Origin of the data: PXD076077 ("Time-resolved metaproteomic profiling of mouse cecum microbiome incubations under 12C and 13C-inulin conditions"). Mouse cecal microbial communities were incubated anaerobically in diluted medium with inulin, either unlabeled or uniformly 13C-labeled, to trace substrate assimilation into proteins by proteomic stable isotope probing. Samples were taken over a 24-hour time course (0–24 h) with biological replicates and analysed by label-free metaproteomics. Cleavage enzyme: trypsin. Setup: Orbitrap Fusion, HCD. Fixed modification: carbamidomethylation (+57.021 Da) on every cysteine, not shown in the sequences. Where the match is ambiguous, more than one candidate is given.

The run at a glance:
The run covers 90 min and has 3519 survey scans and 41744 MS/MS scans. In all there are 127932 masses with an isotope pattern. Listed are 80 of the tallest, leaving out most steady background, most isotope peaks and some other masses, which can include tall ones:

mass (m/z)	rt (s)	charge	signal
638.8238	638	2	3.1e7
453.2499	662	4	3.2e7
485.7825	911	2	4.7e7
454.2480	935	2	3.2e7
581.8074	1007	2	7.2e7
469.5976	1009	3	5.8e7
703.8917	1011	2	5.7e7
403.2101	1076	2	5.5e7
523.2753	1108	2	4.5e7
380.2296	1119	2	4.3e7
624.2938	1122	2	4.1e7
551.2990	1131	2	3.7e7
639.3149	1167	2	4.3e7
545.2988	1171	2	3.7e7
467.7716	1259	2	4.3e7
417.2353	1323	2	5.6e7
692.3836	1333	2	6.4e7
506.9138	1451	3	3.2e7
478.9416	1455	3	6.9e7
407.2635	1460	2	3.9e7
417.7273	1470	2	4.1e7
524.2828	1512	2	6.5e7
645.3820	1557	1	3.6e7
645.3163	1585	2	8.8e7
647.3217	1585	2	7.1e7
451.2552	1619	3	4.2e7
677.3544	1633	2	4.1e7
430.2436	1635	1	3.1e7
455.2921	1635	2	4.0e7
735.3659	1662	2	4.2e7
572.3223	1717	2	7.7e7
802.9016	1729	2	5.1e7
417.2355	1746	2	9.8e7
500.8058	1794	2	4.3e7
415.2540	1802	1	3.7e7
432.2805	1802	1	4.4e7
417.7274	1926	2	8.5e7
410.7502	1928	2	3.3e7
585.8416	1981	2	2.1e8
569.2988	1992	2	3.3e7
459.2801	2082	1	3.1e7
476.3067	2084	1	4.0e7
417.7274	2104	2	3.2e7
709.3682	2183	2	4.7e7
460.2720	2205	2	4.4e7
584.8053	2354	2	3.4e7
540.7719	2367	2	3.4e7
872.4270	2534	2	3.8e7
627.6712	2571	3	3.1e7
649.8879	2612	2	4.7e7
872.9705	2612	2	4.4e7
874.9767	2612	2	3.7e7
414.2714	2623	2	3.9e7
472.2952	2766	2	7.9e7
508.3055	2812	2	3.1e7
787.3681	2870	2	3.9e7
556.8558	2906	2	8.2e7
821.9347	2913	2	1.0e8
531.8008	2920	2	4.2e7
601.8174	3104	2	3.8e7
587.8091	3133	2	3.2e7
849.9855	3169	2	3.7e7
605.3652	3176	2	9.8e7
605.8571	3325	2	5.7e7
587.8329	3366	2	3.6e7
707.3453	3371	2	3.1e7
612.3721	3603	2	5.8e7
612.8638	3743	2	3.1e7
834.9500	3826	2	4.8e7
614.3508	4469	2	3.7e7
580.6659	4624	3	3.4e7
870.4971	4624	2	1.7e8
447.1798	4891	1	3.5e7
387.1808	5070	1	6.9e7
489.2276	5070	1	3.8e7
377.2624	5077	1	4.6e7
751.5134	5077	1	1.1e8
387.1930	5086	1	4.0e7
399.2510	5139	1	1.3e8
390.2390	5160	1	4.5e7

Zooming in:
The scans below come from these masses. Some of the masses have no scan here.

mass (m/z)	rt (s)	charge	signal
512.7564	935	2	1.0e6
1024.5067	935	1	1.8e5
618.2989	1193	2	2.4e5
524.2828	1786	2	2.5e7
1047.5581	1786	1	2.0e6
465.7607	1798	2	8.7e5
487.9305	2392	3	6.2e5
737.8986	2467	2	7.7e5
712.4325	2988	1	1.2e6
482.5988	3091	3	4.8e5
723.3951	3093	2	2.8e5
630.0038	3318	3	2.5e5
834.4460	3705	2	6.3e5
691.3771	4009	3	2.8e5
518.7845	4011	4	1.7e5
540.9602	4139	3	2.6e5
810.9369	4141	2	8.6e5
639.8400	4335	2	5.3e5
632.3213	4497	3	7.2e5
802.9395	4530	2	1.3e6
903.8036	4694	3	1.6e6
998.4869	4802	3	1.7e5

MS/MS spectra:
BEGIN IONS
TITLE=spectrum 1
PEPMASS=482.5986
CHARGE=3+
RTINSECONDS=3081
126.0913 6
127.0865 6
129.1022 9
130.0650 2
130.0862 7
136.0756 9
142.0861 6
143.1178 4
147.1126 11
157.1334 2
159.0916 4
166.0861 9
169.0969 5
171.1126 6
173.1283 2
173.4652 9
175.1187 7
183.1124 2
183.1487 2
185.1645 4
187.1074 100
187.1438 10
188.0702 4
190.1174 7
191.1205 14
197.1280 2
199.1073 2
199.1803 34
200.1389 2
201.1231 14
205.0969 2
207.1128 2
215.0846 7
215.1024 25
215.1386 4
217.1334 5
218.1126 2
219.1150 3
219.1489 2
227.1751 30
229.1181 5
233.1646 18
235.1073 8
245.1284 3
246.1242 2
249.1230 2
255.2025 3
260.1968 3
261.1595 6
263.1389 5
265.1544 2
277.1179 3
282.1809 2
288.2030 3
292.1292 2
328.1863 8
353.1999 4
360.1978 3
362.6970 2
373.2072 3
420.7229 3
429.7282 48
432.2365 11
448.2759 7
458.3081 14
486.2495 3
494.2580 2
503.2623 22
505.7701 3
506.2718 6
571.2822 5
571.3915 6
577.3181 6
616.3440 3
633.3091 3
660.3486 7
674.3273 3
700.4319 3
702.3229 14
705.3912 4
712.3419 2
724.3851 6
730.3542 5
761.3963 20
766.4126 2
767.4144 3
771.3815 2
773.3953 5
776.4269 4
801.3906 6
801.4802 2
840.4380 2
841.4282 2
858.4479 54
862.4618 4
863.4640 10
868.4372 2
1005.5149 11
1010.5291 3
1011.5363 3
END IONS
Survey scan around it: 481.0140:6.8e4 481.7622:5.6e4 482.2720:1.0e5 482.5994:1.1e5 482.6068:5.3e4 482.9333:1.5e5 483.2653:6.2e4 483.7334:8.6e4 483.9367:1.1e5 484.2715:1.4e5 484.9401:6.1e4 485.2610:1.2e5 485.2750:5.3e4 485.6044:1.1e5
Fragment annotation: 129.1022 y1-H2O, 130.0862 y1-NH3, 147.1126 y1, 171.1126 int PT-CO, 187.1074 y3++, 199.1073 int PT, 199.1803 int LL-CO, 215.1024 b2, 217.1334 int FP-CO, 227.1751 int LL, 233.1646 int LF-CO, 245.1284 int FP, 261.1595 int LF, 265.1544 y4++, 328.1863 b3, 373.2072 y3, 420.7229 y7-H2O++, 429.7282 y7++, 486.2495 int PTMR, 494.2580 y8-H2O++, 503.2623 y8++, 616.3440 y10++, 660.3486 y5, 712.3419 int PTMRPE, 761.3963 y6, 840.4380 y7-H2O, 841.4282 y7-NH3, 858.4479 y7, 1005.5149 y8
Sequence: DVLLFPTMRPEK
Match confidence: 99%

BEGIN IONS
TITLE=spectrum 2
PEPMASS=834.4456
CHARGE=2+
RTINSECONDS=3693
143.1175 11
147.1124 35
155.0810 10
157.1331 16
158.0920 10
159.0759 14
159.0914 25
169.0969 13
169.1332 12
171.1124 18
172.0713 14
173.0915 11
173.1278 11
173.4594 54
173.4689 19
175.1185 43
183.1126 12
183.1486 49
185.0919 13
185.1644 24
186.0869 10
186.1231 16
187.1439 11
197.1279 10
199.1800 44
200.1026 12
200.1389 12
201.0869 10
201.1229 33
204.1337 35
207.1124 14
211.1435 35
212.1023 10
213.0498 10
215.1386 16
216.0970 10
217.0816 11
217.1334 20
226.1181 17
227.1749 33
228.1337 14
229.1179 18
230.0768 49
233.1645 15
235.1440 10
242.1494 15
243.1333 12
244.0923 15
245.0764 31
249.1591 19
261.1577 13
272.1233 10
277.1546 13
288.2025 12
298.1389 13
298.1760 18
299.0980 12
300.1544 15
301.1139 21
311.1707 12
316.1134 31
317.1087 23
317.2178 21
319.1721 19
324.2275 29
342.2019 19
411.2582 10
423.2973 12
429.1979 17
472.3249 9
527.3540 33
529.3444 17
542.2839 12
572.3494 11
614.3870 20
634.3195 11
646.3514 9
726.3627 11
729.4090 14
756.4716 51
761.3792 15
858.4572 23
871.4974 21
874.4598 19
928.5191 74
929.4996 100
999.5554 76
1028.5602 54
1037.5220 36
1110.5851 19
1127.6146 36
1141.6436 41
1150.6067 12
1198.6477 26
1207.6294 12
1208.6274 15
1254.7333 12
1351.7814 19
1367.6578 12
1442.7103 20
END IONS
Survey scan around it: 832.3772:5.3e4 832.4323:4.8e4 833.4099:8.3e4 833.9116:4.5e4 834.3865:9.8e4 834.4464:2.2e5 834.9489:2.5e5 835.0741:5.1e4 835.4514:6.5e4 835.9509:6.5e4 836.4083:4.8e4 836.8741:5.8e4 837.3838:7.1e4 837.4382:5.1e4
Fragment annotation: 147.1124 y1, 186.1231 y2-H2O, 204.1337 y2, 213.0498 b2-NH3, 230.0768 b2, 298.1760 int SPI, 299.0980 b3-H2O, 300.1544 int VAE, 316.1134 int AED, 317.1087 b3, 317.2178 y3, 324.2275 int PIL, 411.2582 int SPIL, 423.2973 int PILV, 527.3540 y5, 614.3870 y6, 729.4090 y7, 858.4572 y8, 929.4996 y9, 1028.5602 y10, 1141.6436 y11, 1254.7333 y12, 1351.7814 y13
Sequence: NDSPILVAEDSPLLGK
Match confidence: 99%

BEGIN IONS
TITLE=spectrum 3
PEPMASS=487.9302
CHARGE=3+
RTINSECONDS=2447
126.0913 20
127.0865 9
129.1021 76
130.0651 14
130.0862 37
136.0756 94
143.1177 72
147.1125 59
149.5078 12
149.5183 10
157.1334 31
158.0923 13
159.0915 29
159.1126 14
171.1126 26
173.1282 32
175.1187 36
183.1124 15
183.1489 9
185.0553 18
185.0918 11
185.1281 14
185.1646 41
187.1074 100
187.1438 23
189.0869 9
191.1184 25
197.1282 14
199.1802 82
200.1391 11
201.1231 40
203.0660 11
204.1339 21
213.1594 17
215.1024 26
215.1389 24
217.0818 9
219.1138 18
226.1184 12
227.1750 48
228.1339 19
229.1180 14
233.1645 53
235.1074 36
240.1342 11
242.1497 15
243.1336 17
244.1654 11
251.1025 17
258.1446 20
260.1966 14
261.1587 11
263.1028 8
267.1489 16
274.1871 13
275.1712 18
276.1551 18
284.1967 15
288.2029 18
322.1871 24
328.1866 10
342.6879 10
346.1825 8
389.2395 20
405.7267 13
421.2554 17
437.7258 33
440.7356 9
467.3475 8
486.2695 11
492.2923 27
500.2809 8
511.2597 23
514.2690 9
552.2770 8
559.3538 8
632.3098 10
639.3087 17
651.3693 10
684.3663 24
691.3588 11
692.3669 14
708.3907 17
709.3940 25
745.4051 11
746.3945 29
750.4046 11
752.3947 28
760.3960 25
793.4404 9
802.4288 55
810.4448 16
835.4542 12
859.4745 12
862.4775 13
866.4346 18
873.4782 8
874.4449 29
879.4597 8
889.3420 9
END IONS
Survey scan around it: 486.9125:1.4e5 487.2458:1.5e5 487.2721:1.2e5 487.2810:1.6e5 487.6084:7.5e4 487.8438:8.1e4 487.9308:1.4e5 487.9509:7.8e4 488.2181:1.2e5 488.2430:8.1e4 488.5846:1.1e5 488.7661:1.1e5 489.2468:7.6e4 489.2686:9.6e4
Compared with scan 1, the neutral mass is about 15.99 Da heavier. Recurring here: that scan's b2, b3, y1 and y3++. Moved by the same mass, divided by the ion's charge: scan 1's y7 to 874.4449, y7++ to 437.7258, y8++ to 511.2597.
Fragment annotation: 129.1021 y1-H2O, 130.0862 y1-NH3, 147.1125 y1, 187.1074 y3++, 215.1024 b2, 258.1446 y2-H2O, 276.1551 y2, 328.1866 b3, 405.7267 y7-CH4SO++, 437.7258 y7++, 511.2597 y8++, 810.4448 y7-CH4SO, 874.4449 y7
Sequence: DVLLFPTM[+15.9949]RPEK
Match confidence: 99%

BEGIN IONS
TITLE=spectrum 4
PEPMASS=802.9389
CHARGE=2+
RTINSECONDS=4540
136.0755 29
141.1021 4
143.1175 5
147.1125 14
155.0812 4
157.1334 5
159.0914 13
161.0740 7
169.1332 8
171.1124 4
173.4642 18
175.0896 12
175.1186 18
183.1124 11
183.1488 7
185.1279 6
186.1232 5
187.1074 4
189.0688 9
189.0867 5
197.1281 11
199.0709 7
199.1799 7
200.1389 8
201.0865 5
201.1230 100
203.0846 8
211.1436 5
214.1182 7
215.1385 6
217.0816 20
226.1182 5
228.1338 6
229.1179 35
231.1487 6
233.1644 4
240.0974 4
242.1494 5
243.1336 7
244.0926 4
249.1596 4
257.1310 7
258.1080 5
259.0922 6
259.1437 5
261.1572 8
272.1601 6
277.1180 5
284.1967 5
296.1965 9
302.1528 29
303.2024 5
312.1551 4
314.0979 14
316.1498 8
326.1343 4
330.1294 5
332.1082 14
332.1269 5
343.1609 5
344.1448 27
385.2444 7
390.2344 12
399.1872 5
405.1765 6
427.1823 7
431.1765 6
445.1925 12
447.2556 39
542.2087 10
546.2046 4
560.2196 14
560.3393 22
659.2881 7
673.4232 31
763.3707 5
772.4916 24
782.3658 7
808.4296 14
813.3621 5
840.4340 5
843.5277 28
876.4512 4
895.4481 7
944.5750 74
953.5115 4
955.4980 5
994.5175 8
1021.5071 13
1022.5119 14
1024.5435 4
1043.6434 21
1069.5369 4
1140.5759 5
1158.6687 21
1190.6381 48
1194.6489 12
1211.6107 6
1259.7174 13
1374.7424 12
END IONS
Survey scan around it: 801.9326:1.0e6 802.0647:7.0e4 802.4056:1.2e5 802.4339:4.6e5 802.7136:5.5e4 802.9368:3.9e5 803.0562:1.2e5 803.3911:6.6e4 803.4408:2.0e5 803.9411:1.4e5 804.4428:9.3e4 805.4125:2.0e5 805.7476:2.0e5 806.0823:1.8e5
Fragment annotation: 136.0755 Imm-Y, 161.0740 a2, 175.1186 y1, 189.0688 b2, 302.1528 b3, 782.3658 y6, 895.4481 y7, 994.5175 y8, 1190.6381 y10
Sequence: GMIIPVVITVYEDR
Match confidence: 70%
Alternative assignments: GMLIPVVITVYEDR 20%
Leucine and isoleucine cannot be told apart here.

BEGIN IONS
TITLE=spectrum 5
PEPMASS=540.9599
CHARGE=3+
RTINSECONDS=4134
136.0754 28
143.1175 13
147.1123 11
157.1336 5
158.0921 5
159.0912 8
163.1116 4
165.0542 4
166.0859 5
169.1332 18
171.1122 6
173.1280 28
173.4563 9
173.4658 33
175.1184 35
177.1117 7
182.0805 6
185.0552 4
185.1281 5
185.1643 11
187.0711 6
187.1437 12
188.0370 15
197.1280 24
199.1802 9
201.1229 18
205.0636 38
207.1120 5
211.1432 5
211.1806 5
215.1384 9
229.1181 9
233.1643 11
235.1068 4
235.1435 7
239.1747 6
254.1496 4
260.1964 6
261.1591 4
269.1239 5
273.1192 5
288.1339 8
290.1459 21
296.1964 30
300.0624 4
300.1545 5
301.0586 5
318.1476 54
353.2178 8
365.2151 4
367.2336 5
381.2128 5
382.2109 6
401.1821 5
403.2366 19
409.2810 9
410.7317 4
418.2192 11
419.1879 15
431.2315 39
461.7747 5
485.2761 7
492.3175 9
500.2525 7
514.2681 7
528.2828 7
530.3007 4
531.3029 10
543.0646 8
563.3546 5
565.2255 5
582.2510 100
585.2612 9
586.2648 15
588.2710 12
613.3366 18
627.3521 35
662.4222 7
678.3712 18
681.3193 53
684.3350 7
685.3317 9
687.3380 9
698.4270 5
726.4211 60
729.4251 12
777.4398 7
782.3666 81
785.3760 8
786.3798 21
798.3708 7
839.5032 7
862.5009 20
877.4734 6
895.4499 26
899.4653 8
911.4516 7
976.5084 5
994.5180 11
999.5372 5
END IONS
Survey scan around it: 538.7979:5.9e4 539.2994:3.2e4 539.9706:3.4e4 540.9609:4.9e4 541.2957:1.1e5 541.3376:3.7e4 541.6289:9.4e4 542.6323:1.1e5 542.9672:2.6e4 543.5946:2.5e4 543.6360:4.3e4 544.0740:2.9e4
Fragment annotation: 136.0754 Imm-Y, 158.0921 y1-NH3, 169.1332 int PV-CO, 173.1280 int TV-CO, 175.1184 y1, 187.1437 int IT-CO, 197.1280 int PV, 201.1229 int TV, 205.0636 b2, 211.1432 int IP, 215.1384 int IT, 254.1496 b3-CH4SO, 273.1192 y2-NH3, 290.1459 y2, 296.1964 int PVV, 318.1476 b3, 367.2336 b4-CH4SO, 403.2366 a4, 409.2810 int IPVV, 419.1879 y3, 431.2315 b4, 528.2828 b5, 563.3546 b6-CH4SO, 565.2255 y4-NH3, 582.2510 y4, 627.3521 b6, 662.4222 b7-CH4SO, 681.3193 y5, 698.4270 a7, 726.4211 b7, 782.3666 y6, 839.5032 b8, 895.4499 y7, 976.5084 y8-H2O, 994.5180 y8
Sequence: GM[+15.9949]IIPVVITVYEDR
Match confidence: 75%
Alternative assignments: GM[+15.9949]LIPVVITVYEDR 20%
Leucine and isoleucine cannot be told apart here.

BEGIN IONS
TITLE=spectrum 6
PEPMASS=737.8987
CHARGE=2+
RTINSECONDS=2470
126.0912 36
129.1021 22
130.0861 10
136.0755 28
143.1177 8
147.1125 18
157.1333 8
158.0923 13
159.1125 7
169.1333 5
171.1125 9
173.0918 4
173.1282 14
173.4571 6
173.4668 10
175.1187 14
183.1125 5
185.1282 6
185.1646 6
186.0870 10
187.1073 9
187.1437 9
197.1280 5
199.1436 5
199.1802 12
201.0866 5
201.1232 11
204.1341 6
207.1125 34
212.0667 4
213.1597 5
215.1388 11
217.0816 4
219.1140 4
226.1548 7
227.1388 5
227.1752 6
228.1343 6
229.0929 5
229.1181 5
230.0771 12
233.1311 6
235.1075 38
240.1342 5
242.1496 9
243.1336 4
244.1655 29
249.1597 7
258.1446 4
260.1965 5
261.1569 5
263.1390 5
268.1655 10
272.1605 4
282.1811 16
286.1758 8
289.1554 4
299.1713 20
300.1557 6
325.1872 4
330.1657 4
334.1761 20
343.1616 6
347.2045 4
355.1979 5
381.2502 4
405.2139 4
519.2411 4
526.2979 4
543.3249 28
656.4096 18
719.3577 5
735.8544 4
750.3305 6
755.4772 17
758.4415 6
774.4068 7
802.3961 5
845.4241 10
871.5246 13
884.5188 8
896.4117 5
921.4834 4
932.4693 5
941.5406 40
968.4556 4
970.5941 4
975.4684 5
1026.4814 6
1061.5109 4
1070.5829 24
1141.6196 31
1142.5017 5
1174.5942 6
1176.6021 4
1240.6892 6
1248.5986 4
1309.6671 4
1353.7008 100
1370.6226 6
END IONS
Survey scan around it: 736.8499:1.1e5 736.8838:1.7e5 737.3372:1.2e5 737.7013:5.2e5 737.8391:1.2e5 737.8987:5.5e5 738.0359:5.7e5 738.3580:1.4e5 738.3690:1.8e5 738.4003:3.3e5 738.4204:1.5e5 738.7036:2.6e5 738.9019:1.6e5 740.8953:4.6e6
Fragment annotation: 136.0755 Imm-Y, 158.0923 y1-NH3, 175.1187 y1, 207.1125 a2, 235.1075 b2, 268.1655 int PVA, 272.1605 int VAT, 300.1557 int VAE, 334.1761 b3, 347.2045 y3, 381.2502 int LPVA, 405.2139 b4, 526.2979 y5-NH3, 543.3249 y5, 656.4096 y6, 755.4772 y7, 884.5188 y8, 932.4693 b9, 941.5406 y9, 1070.5829 y10, 1141.6196 y11, 1240.6892 y12
Sequence: AYVAEGEVLPVATR
Match confidence: 99%

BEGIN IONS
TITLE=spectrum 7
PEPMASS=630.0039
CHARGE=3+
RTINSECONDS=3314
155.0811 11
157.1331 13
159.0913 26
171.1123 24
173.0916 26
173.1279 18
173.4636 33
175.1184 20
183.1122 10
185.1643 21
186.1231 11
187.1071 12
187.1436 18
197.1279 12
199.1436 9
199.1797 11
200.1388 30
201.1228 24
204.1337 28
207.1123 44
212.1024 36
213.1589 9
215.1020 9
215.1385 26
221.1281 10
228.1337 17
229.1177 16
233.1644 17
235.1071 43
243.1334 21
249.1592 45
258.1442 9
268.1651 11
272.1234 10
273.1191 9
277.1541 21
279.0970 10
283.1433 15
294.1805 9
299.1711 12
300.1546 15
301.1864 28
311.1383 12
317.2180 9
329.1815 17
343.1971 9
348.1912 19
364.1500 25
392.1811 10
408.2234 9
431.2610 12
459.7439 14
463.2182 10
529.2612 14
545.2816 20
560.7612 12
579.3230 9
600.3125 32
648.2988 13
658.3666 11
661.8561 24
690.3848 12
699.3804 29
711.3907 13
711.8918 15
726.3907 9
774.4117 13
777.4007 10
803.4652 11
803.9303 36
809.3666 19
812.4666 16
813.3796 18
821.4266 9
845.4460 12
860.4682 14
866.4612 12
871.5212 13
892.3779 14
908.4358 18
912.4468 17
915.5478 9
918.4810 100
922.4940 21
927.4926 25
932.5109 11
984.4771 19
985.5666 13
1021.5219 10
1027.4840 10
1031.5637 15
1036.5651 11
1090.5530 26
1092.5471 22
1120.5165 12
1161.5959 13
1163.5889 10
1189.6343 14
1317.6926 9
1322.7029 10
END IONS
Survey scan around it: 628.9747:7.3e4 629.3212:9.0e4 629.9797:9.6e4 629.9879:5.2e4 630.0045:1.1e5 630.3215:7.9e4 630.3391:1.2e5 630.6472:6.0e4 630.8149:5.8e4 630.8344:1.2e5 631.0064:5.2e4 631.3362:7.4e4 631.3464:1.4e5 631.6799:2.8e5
Fragment annotation: 155.0811 b2-H2O, 173.0916 b2, 212.1024 b3-H2O, 258.1442 int TGV, 277.1541 y2-NH3, 294.1805 y2, 300.1546 int IEG, 301.1864 a4, 329.1815 b4, 343.1971 int ASAL, 408.2234 y3, 459.7439 y7++, 545.2816 y4, 658.3666 y5, 821.4266 y6, 918.4810 y7, 1031.5637 y8, 1189.6343 y10, 1317.6926 y12
Sequence: ATGVIEGASALPYIHNFK
Match confidence: 99%

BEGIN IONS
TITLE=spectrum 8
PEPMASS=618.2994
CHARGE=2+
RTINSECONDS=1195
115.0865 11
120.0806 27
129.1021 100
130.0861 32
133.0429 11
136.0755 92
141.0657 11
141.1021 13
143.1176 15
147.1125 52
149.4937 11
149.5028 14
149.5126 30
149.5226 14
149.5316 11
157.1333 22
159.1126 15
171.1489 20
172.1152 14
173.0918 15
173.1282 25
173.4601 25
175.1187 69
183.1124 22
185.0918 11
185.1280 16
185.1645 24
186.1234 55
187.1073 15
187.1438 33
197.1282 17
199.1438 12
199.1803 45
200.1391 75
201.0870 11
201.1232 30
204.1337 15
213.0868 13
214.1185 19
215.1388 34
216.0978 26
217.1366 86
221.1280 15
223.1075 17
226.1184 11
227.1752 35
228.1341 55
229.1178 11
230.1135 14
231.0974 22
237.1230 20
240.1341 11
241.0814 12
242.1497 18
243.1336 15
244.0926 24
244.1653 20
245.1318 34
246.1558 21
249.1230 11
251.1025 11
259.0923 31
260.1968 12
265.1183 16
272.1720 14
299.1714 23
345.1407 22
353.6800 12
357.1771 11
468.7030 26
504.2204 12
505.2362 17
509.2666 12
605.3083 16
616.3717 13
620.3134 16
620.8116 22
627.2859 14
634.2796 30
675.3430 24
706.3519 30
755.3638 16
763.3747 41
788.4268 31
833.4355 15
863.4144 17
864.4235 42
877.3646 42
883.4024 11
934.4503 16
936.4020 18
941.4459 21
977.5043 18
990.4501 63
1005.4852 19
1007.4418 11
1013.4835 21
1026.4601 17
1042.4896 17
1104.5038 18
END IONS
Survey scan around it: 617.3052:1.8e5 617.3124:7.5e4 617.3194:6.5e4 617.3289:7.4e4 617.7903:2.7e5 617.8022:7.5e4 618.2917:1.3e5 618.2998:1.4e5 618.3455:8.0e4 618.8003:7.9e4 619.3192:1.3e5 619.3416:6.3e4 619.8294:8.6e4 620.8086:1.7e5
Fragment annotation: 136.0755 Imm-Y, 175.1187 y1, 231.0974 a2, 241.0814 b2-H2O, 246.1558 y2, 259.0923 b2, 353.6800 y6++, 706.3519 y6, 763.3747 y7, 864.4235 y8, 977.5043 y9, 990.4501 b9
Sequence: EELTGPEYAAR
Match confidence: 99%

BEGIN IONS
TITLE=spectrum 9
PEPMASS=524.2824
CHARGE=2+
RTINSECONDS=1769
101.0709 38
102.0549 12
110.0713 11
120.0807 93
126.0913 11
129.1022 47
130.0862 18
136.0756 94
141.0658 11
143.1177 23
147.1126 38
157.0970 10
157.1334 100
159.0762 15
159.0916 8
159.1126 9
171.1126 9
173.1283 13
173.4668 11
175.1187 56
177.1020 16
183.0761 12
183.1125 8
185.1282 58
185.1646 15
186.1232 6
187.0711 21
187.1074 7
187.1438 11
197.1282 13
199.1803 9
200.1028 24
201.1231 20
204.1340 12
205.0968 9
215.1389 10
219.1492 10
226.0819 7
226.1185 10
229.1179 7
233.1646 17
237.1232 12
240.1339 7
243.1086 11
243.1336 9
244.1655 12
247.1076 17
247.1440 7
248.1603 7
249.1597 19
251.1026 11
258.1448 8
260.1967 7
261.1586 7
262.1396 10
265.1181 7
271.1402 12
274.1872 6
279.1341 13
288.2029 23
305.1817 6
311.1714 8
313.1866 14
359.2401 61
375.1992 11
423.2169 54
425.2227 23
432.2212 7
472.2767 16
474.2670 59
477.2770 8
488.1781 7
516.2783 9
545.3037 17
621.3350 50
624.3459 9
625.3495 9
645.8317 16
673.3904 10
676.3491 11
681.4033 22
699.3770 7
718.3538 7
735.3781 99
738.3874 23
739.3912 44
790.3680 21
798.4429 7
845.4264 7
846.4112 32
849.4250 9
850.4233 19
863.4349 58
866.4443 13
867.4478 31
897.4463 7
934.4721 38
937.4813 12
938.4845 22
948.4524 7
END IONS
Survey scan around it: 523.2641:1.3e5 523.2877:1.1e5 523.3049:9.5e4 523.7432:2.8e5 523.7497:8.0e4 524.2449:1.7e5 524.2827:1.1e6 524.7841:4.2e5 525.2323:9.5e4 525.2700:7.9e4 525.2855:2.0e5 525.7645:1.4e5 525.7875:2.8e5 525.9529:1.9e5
Fragment annotation: 101.0709 Imm-Q, 120.0807 Imm-F, 157.1334 a2, 159.0762 int DA-CO, 175.1187 y1, 185.1282 b2, 187.0711 int DA, 200.1028 int AQ, 243.1086 int QN, 288.2029 y2, 311.1714 y5++, 313.1866 b3, 359.2401 y3, 423.2169 y7-H2O++, 432.2212 y7++, 474.2670 y4, 621.3350 y5, 718.3538 y6-NH3, 735.3781 y6, 845.4264 y7-H2O, 846.4112 y7-NH3, 863.4349 y7, 934.4721 y8
Sequence: LAQNFDALR
Match confidence: 99%

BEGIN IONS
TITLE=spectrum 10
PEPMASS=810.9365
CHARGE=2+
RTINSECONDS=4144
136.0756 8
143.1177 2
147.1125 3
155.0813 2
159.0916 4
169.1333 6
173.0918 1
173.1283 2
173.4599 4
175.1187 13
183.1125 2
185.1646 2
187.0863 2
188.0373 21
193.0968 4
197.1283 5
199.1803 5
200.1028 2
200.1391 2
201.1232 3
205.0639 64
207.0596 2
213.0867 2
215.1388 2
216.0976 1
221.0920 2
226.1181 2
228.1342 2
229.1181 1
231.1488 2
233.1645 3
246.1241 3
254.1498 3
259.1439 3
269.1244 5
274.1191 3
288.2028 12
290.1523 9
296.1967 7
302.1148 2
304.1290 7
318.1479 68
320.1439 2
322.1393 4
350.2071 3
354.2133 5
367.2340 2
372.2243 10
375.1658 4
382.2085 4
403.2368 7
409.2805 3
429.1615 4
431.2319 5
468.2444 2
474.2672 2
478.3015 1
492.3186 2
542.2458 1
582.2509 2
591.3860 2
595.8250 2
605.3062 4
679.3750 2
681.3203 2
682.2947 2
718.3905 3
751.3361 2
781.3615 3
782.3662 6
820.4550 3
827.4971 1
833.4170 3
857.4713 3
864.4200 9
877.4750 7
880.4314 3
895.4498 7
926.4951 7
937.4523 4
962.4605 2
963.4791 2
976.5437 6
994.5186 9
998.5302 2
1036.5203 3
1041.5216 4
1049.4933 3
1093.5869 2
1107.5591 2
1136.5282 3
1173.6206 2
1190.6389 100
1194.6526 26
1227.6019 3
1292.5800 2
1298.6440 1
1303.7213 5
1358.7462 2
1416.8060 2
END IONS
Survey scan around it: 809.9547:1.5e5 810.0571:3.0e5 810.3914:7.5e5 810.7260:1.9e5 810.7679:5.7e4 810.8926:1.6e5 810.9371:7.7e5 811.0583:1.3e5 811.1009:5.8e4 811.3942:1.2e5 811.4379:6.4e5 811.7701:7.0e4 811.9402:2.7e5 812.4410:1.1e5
Fragment annotation: 136.0756 Imm-Y, 169.1333 int PV-CO, 173.1283 int TV-CO, 175.1187 y1, 183.1125 int TV-H2O, 197.1283 int PV, 201.1232 int TV, 205.0639 b2, 215.1388 int IT, 254.1498 b3-CH4SO, 290.1523 a3, 296.1967 int PVV, 318.1479 b3, 367.2340 b4-CH4SO, 403.2368 a4, 409.2805 int IPVV, 431.2319 b4, 582.2509 y4, 595.8250 y10++, 681.3203 y5, 782.3662 y6, 895.4498 y7, 994.5186 y8, 1093.5869 y9, 1173.6206 y10-NH3, 1190.6389 y10, 1303.7213 y11, 1416.8060 y12
Sequence: GM[+15.9949]IIPVVITVYEDR
Match confidence: 75%
Alternative assignments: GM[+15.9949]LIPVVITVYEDR 20%
Leucine and isoleucine cannot be told apart here.

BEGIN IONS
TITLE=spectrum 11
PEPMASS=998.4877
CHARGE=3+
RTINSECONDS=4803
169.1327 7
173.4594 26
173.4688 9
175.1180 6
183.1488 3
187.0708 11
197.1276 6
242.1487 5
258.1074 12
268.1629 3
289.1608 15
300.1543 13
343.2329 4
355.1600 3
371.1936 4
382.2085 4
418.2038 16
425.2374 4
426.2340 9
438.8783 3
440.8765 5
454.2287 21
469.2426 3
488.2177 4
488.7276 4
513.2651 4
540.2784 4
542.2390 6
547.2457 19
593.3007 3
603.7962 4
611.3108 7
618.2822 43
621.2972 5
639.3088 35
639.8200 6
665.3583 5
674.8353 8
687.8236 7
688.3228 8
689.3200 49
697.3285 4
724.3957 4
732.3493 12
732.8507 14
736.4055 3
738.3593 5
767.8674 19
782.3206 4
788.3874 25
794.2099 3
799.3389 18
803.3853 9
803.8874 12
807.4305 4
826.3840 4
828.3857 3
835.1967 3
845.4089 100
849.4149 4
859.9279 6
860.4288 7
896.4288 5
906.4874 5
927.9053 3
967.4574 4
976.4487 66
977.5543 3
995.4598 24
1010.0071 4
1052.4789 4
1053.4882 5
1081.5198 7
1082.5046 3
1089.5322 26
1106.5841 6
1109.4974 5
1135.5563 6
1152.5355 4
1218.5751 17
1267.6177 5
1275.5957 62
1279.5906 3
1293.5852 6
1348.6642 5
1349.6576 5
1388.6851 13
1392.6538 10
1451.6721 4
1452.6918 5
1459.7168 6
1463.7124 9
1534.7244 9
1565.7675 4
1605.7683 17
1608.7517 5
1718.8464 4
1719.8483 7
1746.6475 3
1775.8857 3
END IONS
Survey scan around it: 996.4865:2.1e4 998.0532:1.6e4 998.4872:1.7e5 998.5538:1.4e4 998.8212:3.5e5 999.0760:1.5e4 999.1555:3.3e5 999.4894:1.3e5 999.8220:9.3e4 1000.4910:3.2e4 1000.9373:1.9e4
Fragment annotation: 169.1327 int PV-CO, 175.1180 y1, 187.0708 b2, 197.1276 int PV, 242.1487 int VAA, 258.1074 b3, 268.1629 int APV, 289.1608 y3, 300.1543 int IGE, 355.1600 b4, 371.1936 int AIGE, 382.2085 int PVGQ, 418.2038 y4, 426.2340 a5, 454.2287 b5, 488.7276 y10++, 542.2390 int PVGQC, 547.2457 y5, 611.3108 a7, 618.2822 y6, 621.2972 b7-H2O, 639.3088 b7, 689.3200 y7, 788.3874 y8, 799.3389 b8, 828.3857 y9-NH3, 845.4089 y9, 967.4574 a10, 976.4487 y10, 995.4598 b10, 1052.4789 b11, 1053.4882 b11 iso1, 1089.5322 y11, 1109.4974 b12, 1218.5751 y12, 1275.5957 y13, 1293.5852 b14, 1388.6851 y14, 1392.6538 b15, 1459.7168 y15, 1534.7244 b17, 1605.7683 b18, 1718.8464 b19, 1719.8483 b19 iso1
Sequence: GEAPVGQCPVGGPSVAAAIGEIMGVAAEEGGR
Match confidence: 99%

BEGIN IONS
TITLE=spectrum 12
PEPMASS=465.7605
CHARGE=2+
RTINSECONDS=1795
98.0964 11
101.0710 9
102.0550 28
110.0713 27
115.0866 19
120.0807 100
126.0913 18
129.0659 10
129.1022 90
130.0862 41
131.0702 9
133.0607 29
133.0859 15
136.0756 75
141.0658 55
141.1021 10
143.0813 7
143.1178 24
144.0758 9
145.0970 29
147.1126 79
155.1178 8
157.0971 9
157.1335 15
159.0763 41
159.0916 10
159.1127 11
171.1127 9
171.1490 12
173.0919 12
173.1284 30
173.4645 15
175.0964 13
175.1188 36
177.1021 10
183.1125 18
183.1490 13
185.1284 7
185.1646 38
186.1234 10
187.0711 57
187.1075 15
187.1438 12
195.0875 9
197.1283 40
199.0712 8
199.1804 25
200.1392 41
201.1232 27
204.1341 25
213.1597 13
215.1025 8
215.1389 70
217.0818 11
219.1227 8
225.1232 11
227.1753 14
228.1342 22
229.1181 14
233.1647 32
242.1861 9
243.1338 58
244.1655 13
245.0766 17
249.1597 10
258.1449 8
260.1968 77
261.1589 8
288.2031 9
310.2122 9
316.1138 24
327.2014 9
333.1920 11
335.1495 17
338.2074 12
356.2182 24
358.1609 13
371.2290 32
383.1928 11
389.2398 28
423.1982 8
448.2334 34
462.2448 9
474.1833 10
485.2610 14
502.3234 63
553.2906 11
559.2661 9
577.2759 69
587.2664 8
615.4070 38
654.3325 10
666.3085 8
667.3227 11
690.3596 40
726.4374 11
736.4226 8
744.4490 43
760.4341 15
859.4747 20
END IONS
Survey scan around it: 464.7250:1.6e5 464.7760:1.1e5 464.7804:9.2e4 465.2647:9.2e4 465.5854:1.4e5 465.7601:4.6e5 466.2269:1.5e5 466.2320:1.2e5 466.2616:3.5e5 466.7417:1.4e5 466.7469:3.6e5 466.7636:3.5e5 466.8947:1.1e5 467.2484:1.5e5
Fragment annotation: 102.0550 Imm-E, 129.1022 y1-H2O, 130.0862 y1-NH3, 147.1126 y1, 159.0763 a2, 187.0711 b2, 242.1861 y2-H2O, 260.1968 y2, 316.1138 b3, 338.2074 int EII-H2O, 356.2182 int EII, 358.1609 int DEI, 371.2290 y3-H2O, 389.2398 y3, 485.2610 int EIIE, 502.3234 y4, 615.4070 y5, 726.4374 y6-H2O, 744.4490 y6, 859.4747 y7
Sequence: ADEIIEIK
Match confidence: 98%

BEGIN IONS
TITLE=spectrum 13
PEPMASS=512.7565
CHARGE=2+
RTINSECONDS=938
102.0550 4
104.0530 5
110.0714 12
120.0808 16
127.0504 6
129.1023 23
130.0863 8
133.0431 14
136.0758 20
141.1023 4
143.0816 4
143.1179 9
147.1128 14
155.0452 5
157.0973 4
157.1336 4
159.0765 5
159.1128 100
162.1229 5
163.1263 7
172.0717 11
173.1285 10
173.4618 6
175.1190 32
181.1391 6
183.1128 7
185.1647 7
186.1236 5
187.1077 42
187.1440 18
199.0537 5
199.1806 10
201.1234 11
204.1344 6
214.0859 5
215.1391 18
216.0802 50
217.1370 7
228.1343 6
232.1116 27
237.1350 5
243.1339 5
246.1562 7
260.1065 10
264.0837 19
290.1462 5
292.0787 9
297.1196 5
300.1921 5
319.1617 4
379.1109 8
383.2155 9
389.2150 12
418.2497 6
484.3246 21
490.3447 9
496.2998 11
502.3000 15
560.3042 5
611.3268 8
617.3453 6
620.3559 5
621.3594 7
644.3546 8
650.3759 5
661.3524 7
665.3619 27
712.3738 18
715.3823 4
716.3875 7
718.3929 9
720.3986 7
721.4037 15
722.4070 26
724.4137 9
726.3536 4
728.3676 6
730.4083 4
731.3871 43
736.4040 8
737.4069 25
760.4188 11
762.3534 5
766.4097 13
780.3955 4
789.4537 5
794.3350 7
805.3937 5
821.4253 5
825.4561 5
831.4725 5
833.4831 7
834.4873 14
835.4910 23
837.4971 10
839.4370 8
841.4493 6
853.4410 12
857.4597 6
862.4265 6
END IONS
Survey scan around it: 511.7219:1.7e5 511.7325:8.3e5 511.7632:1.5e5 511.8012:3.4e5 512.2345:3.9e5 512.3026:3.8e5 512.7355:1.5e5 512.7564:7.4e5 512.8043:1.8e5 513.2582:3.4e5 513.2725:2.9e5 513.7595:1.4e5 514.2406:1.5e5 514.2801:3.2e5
Fragment annotation: 136.0758 Imm-Y, 155.0452 b2-NH3, 172.0717 b2, 175.1190 y1, 290.1462 y2, 389.2150 y3, 502.3000 y4, 665.3619 y5, 766.4097 y6, 853.4410 y7
Sequence: GNSTYLVDR
Match confidence: 90%
Apparently also in the isolation window: CMSCPIVR (2+, m/z 511.73): 292.0787 b2, 379.1109 b3, 484.3246 y4, 644.3546 y5, 731.3871 y6, 862.4265 y7

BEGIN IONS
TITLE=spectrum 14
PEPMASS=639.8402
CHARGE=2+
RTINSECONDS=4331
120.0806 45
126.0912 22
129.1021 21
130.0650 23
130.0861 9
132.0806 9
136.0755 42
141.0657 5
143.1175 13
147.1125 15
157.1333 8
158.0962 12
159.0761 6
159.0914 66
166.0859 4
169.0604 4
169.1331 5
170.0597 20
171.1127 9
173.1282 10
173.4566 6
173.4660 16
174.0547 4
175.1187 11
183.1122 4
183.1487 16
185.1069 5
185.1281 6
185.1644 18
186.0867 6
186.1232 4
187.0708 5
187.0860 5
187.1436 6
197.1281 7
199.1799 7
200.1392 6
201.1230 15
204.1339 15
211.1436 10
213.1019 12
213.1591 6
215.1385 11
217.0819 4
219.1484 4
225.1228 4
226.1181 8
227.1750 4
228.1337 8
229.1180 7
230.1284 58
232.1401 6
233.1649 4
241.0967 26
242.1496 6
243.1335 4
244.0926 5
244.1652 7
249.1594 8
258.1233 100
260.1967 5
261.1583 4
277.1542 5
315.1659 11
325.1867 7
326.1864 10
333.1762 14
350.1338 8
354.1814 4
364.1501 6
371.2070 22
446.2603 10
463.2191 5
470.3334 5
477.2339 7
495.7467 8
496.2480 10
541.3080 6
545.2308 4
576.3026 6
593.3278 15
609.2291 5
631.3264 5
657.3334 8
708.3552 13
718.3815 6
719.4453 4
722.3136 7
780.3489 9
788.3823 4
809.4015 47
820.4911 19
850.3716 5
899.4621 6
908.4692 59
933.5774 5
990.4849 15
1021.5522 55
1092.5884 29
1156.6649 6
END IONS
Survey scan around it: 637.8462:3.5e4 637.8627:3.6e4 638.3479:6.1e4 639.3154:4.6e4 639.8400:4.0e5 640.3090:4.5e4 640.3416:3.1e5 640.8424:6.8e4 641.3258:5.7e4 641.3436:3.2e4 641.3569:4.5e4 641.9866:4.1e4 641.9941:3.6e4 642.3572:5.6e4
Fragment annotation: 120.0806 Imm-F, 129.1021 y1-H2O, 130.0861 y1-NH3, 147.1125 y1, 157.1333 int AI-CO, 159.0761 int EG-CO, 159.0914 Imm-W, 169.0604 int EG-H2O, 173.1282 int VT-CO, 183.1122 int VT-H2O, 185.1281 int AI, 185.1644 int IV-CO, 186.1232 y2-H2O, 187.0708 int EG, 201.1230 int VT, 204.1339 y2, 213.1591 int IV, 215.1385 int IE-CO, 217.0819 int TD, 225.1228 int IE-H2O, 230.1284 a2, 233.1649 int FI-CO, 243.1335 int IE, 258.1233 b2, 261.1583 int FI, 315.1659 y3-H2O, 333.1762 y3, 364.1501 int TDF, 371.2070 b3, 446.2603 y4, 463.2191 int VTDF, 477.2339 int TDFI, 576.3026 y5-NH3, 593.3278 y5, 631.3264 prec-NH3++, 708.3552 y6, 809.4015 y7, 908.4692 y8, 1021.5522 y9, 1092.5884 y10
Sequence: WAIVTDFIEGK
Match confidence: 55%
Alternative assignments: WALVSEFIEGK 40%
The evidence is split between these peptides.

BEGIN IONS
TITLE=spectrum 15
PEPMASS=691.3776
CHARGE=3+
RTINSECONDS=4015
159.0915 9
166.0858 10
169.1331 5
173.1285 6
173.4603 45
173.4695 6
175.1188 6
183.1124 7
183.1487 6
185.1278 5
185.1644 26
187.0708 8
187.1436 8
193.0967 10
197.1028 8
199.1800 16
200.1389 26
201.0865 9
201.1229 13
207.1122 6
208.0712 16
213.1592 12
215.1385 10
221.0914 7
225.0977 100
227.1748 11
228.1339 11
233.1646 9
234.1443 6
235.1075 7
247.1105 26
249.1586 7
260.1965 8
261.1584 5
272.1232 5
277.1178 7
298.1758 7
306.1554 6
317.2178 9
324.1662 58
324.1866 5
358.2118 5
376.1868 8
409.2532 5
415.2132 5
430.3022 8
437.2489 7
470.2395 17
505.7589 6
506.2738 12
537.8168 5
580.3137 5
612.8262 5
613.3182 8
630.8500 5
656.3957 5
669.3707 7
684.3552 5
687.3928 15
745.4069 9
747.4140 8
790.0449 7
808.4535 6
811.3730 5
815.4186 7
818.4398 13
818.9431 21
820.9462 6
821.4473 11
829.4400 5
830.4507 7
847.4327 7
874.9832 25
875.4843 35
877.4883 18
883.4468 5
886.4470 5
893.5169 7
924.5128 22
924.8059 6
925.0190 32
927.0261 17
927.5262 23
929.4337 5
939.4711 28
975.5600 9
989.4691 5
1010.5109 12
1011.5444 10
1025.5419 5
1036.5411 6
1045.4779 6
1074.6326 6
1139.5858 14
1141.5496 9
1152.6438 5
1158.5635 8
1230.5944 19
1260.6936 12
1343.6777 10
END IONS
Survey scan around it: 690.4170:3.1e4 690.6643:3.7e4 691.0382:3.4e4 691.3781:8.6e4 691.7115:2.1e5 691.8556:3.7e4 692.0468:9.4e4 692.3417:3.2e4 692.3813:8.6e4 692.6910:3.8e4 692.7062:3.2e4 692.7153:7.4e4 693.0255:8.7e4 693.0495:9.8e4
Fragment annotation: 197.1028 a2, 225.0977 b2, 260.1965 y2, 306.1554 b3-H2O, 317.2178 y3, 324.1662 b3, 376.1868 int LFD, 409.2532 a4, 430.3022 y4, 437.2489 b4, 537.8168 y9++, 630.8500 y11++, 656.3957 y6, 687.3928 y12++, 818.4398 y14++, 818.9431 y14++ iso1, 874.9832 y15++, 875.4843 y15++ iso1, 924.5128 y16++, 925.0190 y16++ iso1, 975.5600 y8, 1074.6326 y9, 1260.6936 y11
Sequence: SHVLFDLGEVYRPELGLK
Match confidence: 99%

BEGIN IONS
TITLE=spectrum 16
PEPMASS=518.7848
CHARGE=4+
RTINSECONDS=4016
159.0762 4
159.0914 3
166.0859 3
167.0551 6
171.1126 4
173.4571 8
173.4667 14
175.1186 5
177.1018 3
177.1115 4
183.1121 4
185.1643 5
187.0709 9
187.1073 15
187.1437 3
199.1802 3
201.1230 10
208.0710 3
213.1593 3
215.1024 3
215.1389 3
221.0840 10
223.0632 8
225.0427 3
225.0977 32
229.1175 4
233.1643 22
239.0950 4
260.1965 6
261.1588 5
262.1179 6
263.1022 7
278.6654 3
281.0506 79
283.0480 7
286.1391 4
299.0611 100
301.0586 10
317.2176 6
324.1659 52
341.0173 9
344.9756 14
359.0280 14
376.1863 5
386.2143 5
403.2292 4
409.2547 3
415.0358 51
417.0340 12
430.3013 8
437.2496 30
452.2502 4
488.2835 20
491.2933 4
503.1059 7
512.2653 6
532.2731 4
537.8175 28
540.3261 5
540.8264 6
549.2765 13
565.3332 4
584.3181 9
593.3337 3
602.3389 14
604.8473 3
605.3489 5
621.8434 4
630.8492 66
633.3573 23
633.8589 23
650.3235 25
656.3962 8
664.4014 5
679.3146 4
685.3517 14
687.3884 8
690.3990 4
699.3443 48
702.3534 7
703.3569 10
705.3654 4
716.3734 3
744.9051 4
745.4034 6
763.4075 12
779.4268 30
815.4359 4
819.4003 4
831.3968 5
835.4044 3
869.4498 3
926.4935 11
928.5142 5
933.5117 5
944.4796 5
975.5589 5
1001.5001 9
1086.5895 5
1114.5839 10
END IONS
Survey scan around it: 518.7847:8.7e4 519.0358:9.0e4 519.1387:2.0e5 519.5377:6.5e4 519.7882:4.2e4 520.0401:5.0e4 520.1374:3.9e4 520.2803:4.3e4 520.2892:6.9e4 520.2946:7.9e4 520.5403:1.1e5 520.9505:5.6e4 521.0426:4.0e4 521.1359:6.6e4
The same neutral mass as scan 15, in a different charge state and at about the same time. Recurring here: scan 15's y2, y3, y4, y6, y8, y9++, y11++ and y12++.
Fragment annotation: 225.0977 b2, 260.1965 y2, 286.1391 int DLG, 317.2176 y3, 324.1659 b3, 376.1863 int LFD, 409.2547 a4, 430.3013 y4, 437.2496 b4, 488.2835 y8++, 537.8175 y9++, 584.3181 b5, 593.3337 y10-H2O++, 602.3389 y10++, 621.8434 y11-H2O++, 630.8492 y11++, 656.3962 y6, 687.3884 y12++, 699.3443 b6, 744.9051 y13++, 745.4034 y13++ iso1, 869.4498 b8, 975.5589 y8
Sequence: SHVLFDLGEVYRPELGLK
Match confidence: 99%

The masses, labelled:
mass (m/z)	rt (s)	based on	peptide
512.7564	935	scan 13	GNSTYLVDR
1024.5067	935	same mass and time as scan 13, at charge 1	GNSTYLVDR
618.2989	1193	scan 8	EELTGPEYAAR
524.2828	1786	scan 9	LAQNFDALR
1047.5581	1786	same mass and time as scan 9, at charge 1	LAQNFDALR
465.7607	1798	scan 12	ADEIIEIK
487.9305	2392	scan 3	DVLLFPTM[+15.9949]RPEK
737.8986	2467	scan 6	AYVAEGEVLPVATR
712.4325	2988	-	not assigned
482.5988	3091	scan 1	DVLLFPTMRPEK
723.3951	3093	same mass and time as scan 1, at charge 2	DVLLFPTMRPEK
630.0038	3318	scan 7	ATGVIEGASALPYIHNFK
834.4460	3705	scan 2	NDSPILVAEDSPLLGK
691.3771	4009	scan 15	SHVLFDLGEVYRPELGLK
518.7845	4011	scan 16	SHVLFDLGEVYRPELGLK
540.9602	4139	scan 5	GM[+15.9949]IIPVVITVYEDR (I or L uncertain)
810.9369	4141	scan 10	GM[+15.9949]IIPVVITVYEDR (I or L uncertain)
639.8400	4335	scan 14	WAIVTDFIEGK (uncertain)
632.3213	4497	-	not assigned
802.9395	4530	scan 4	GMIIPVVITVYEDR (I or L uncertain)
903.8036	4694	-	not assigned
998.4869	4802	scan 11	GEAPVGQCPVGGPSVAAAIGEIMGVAAEEGGR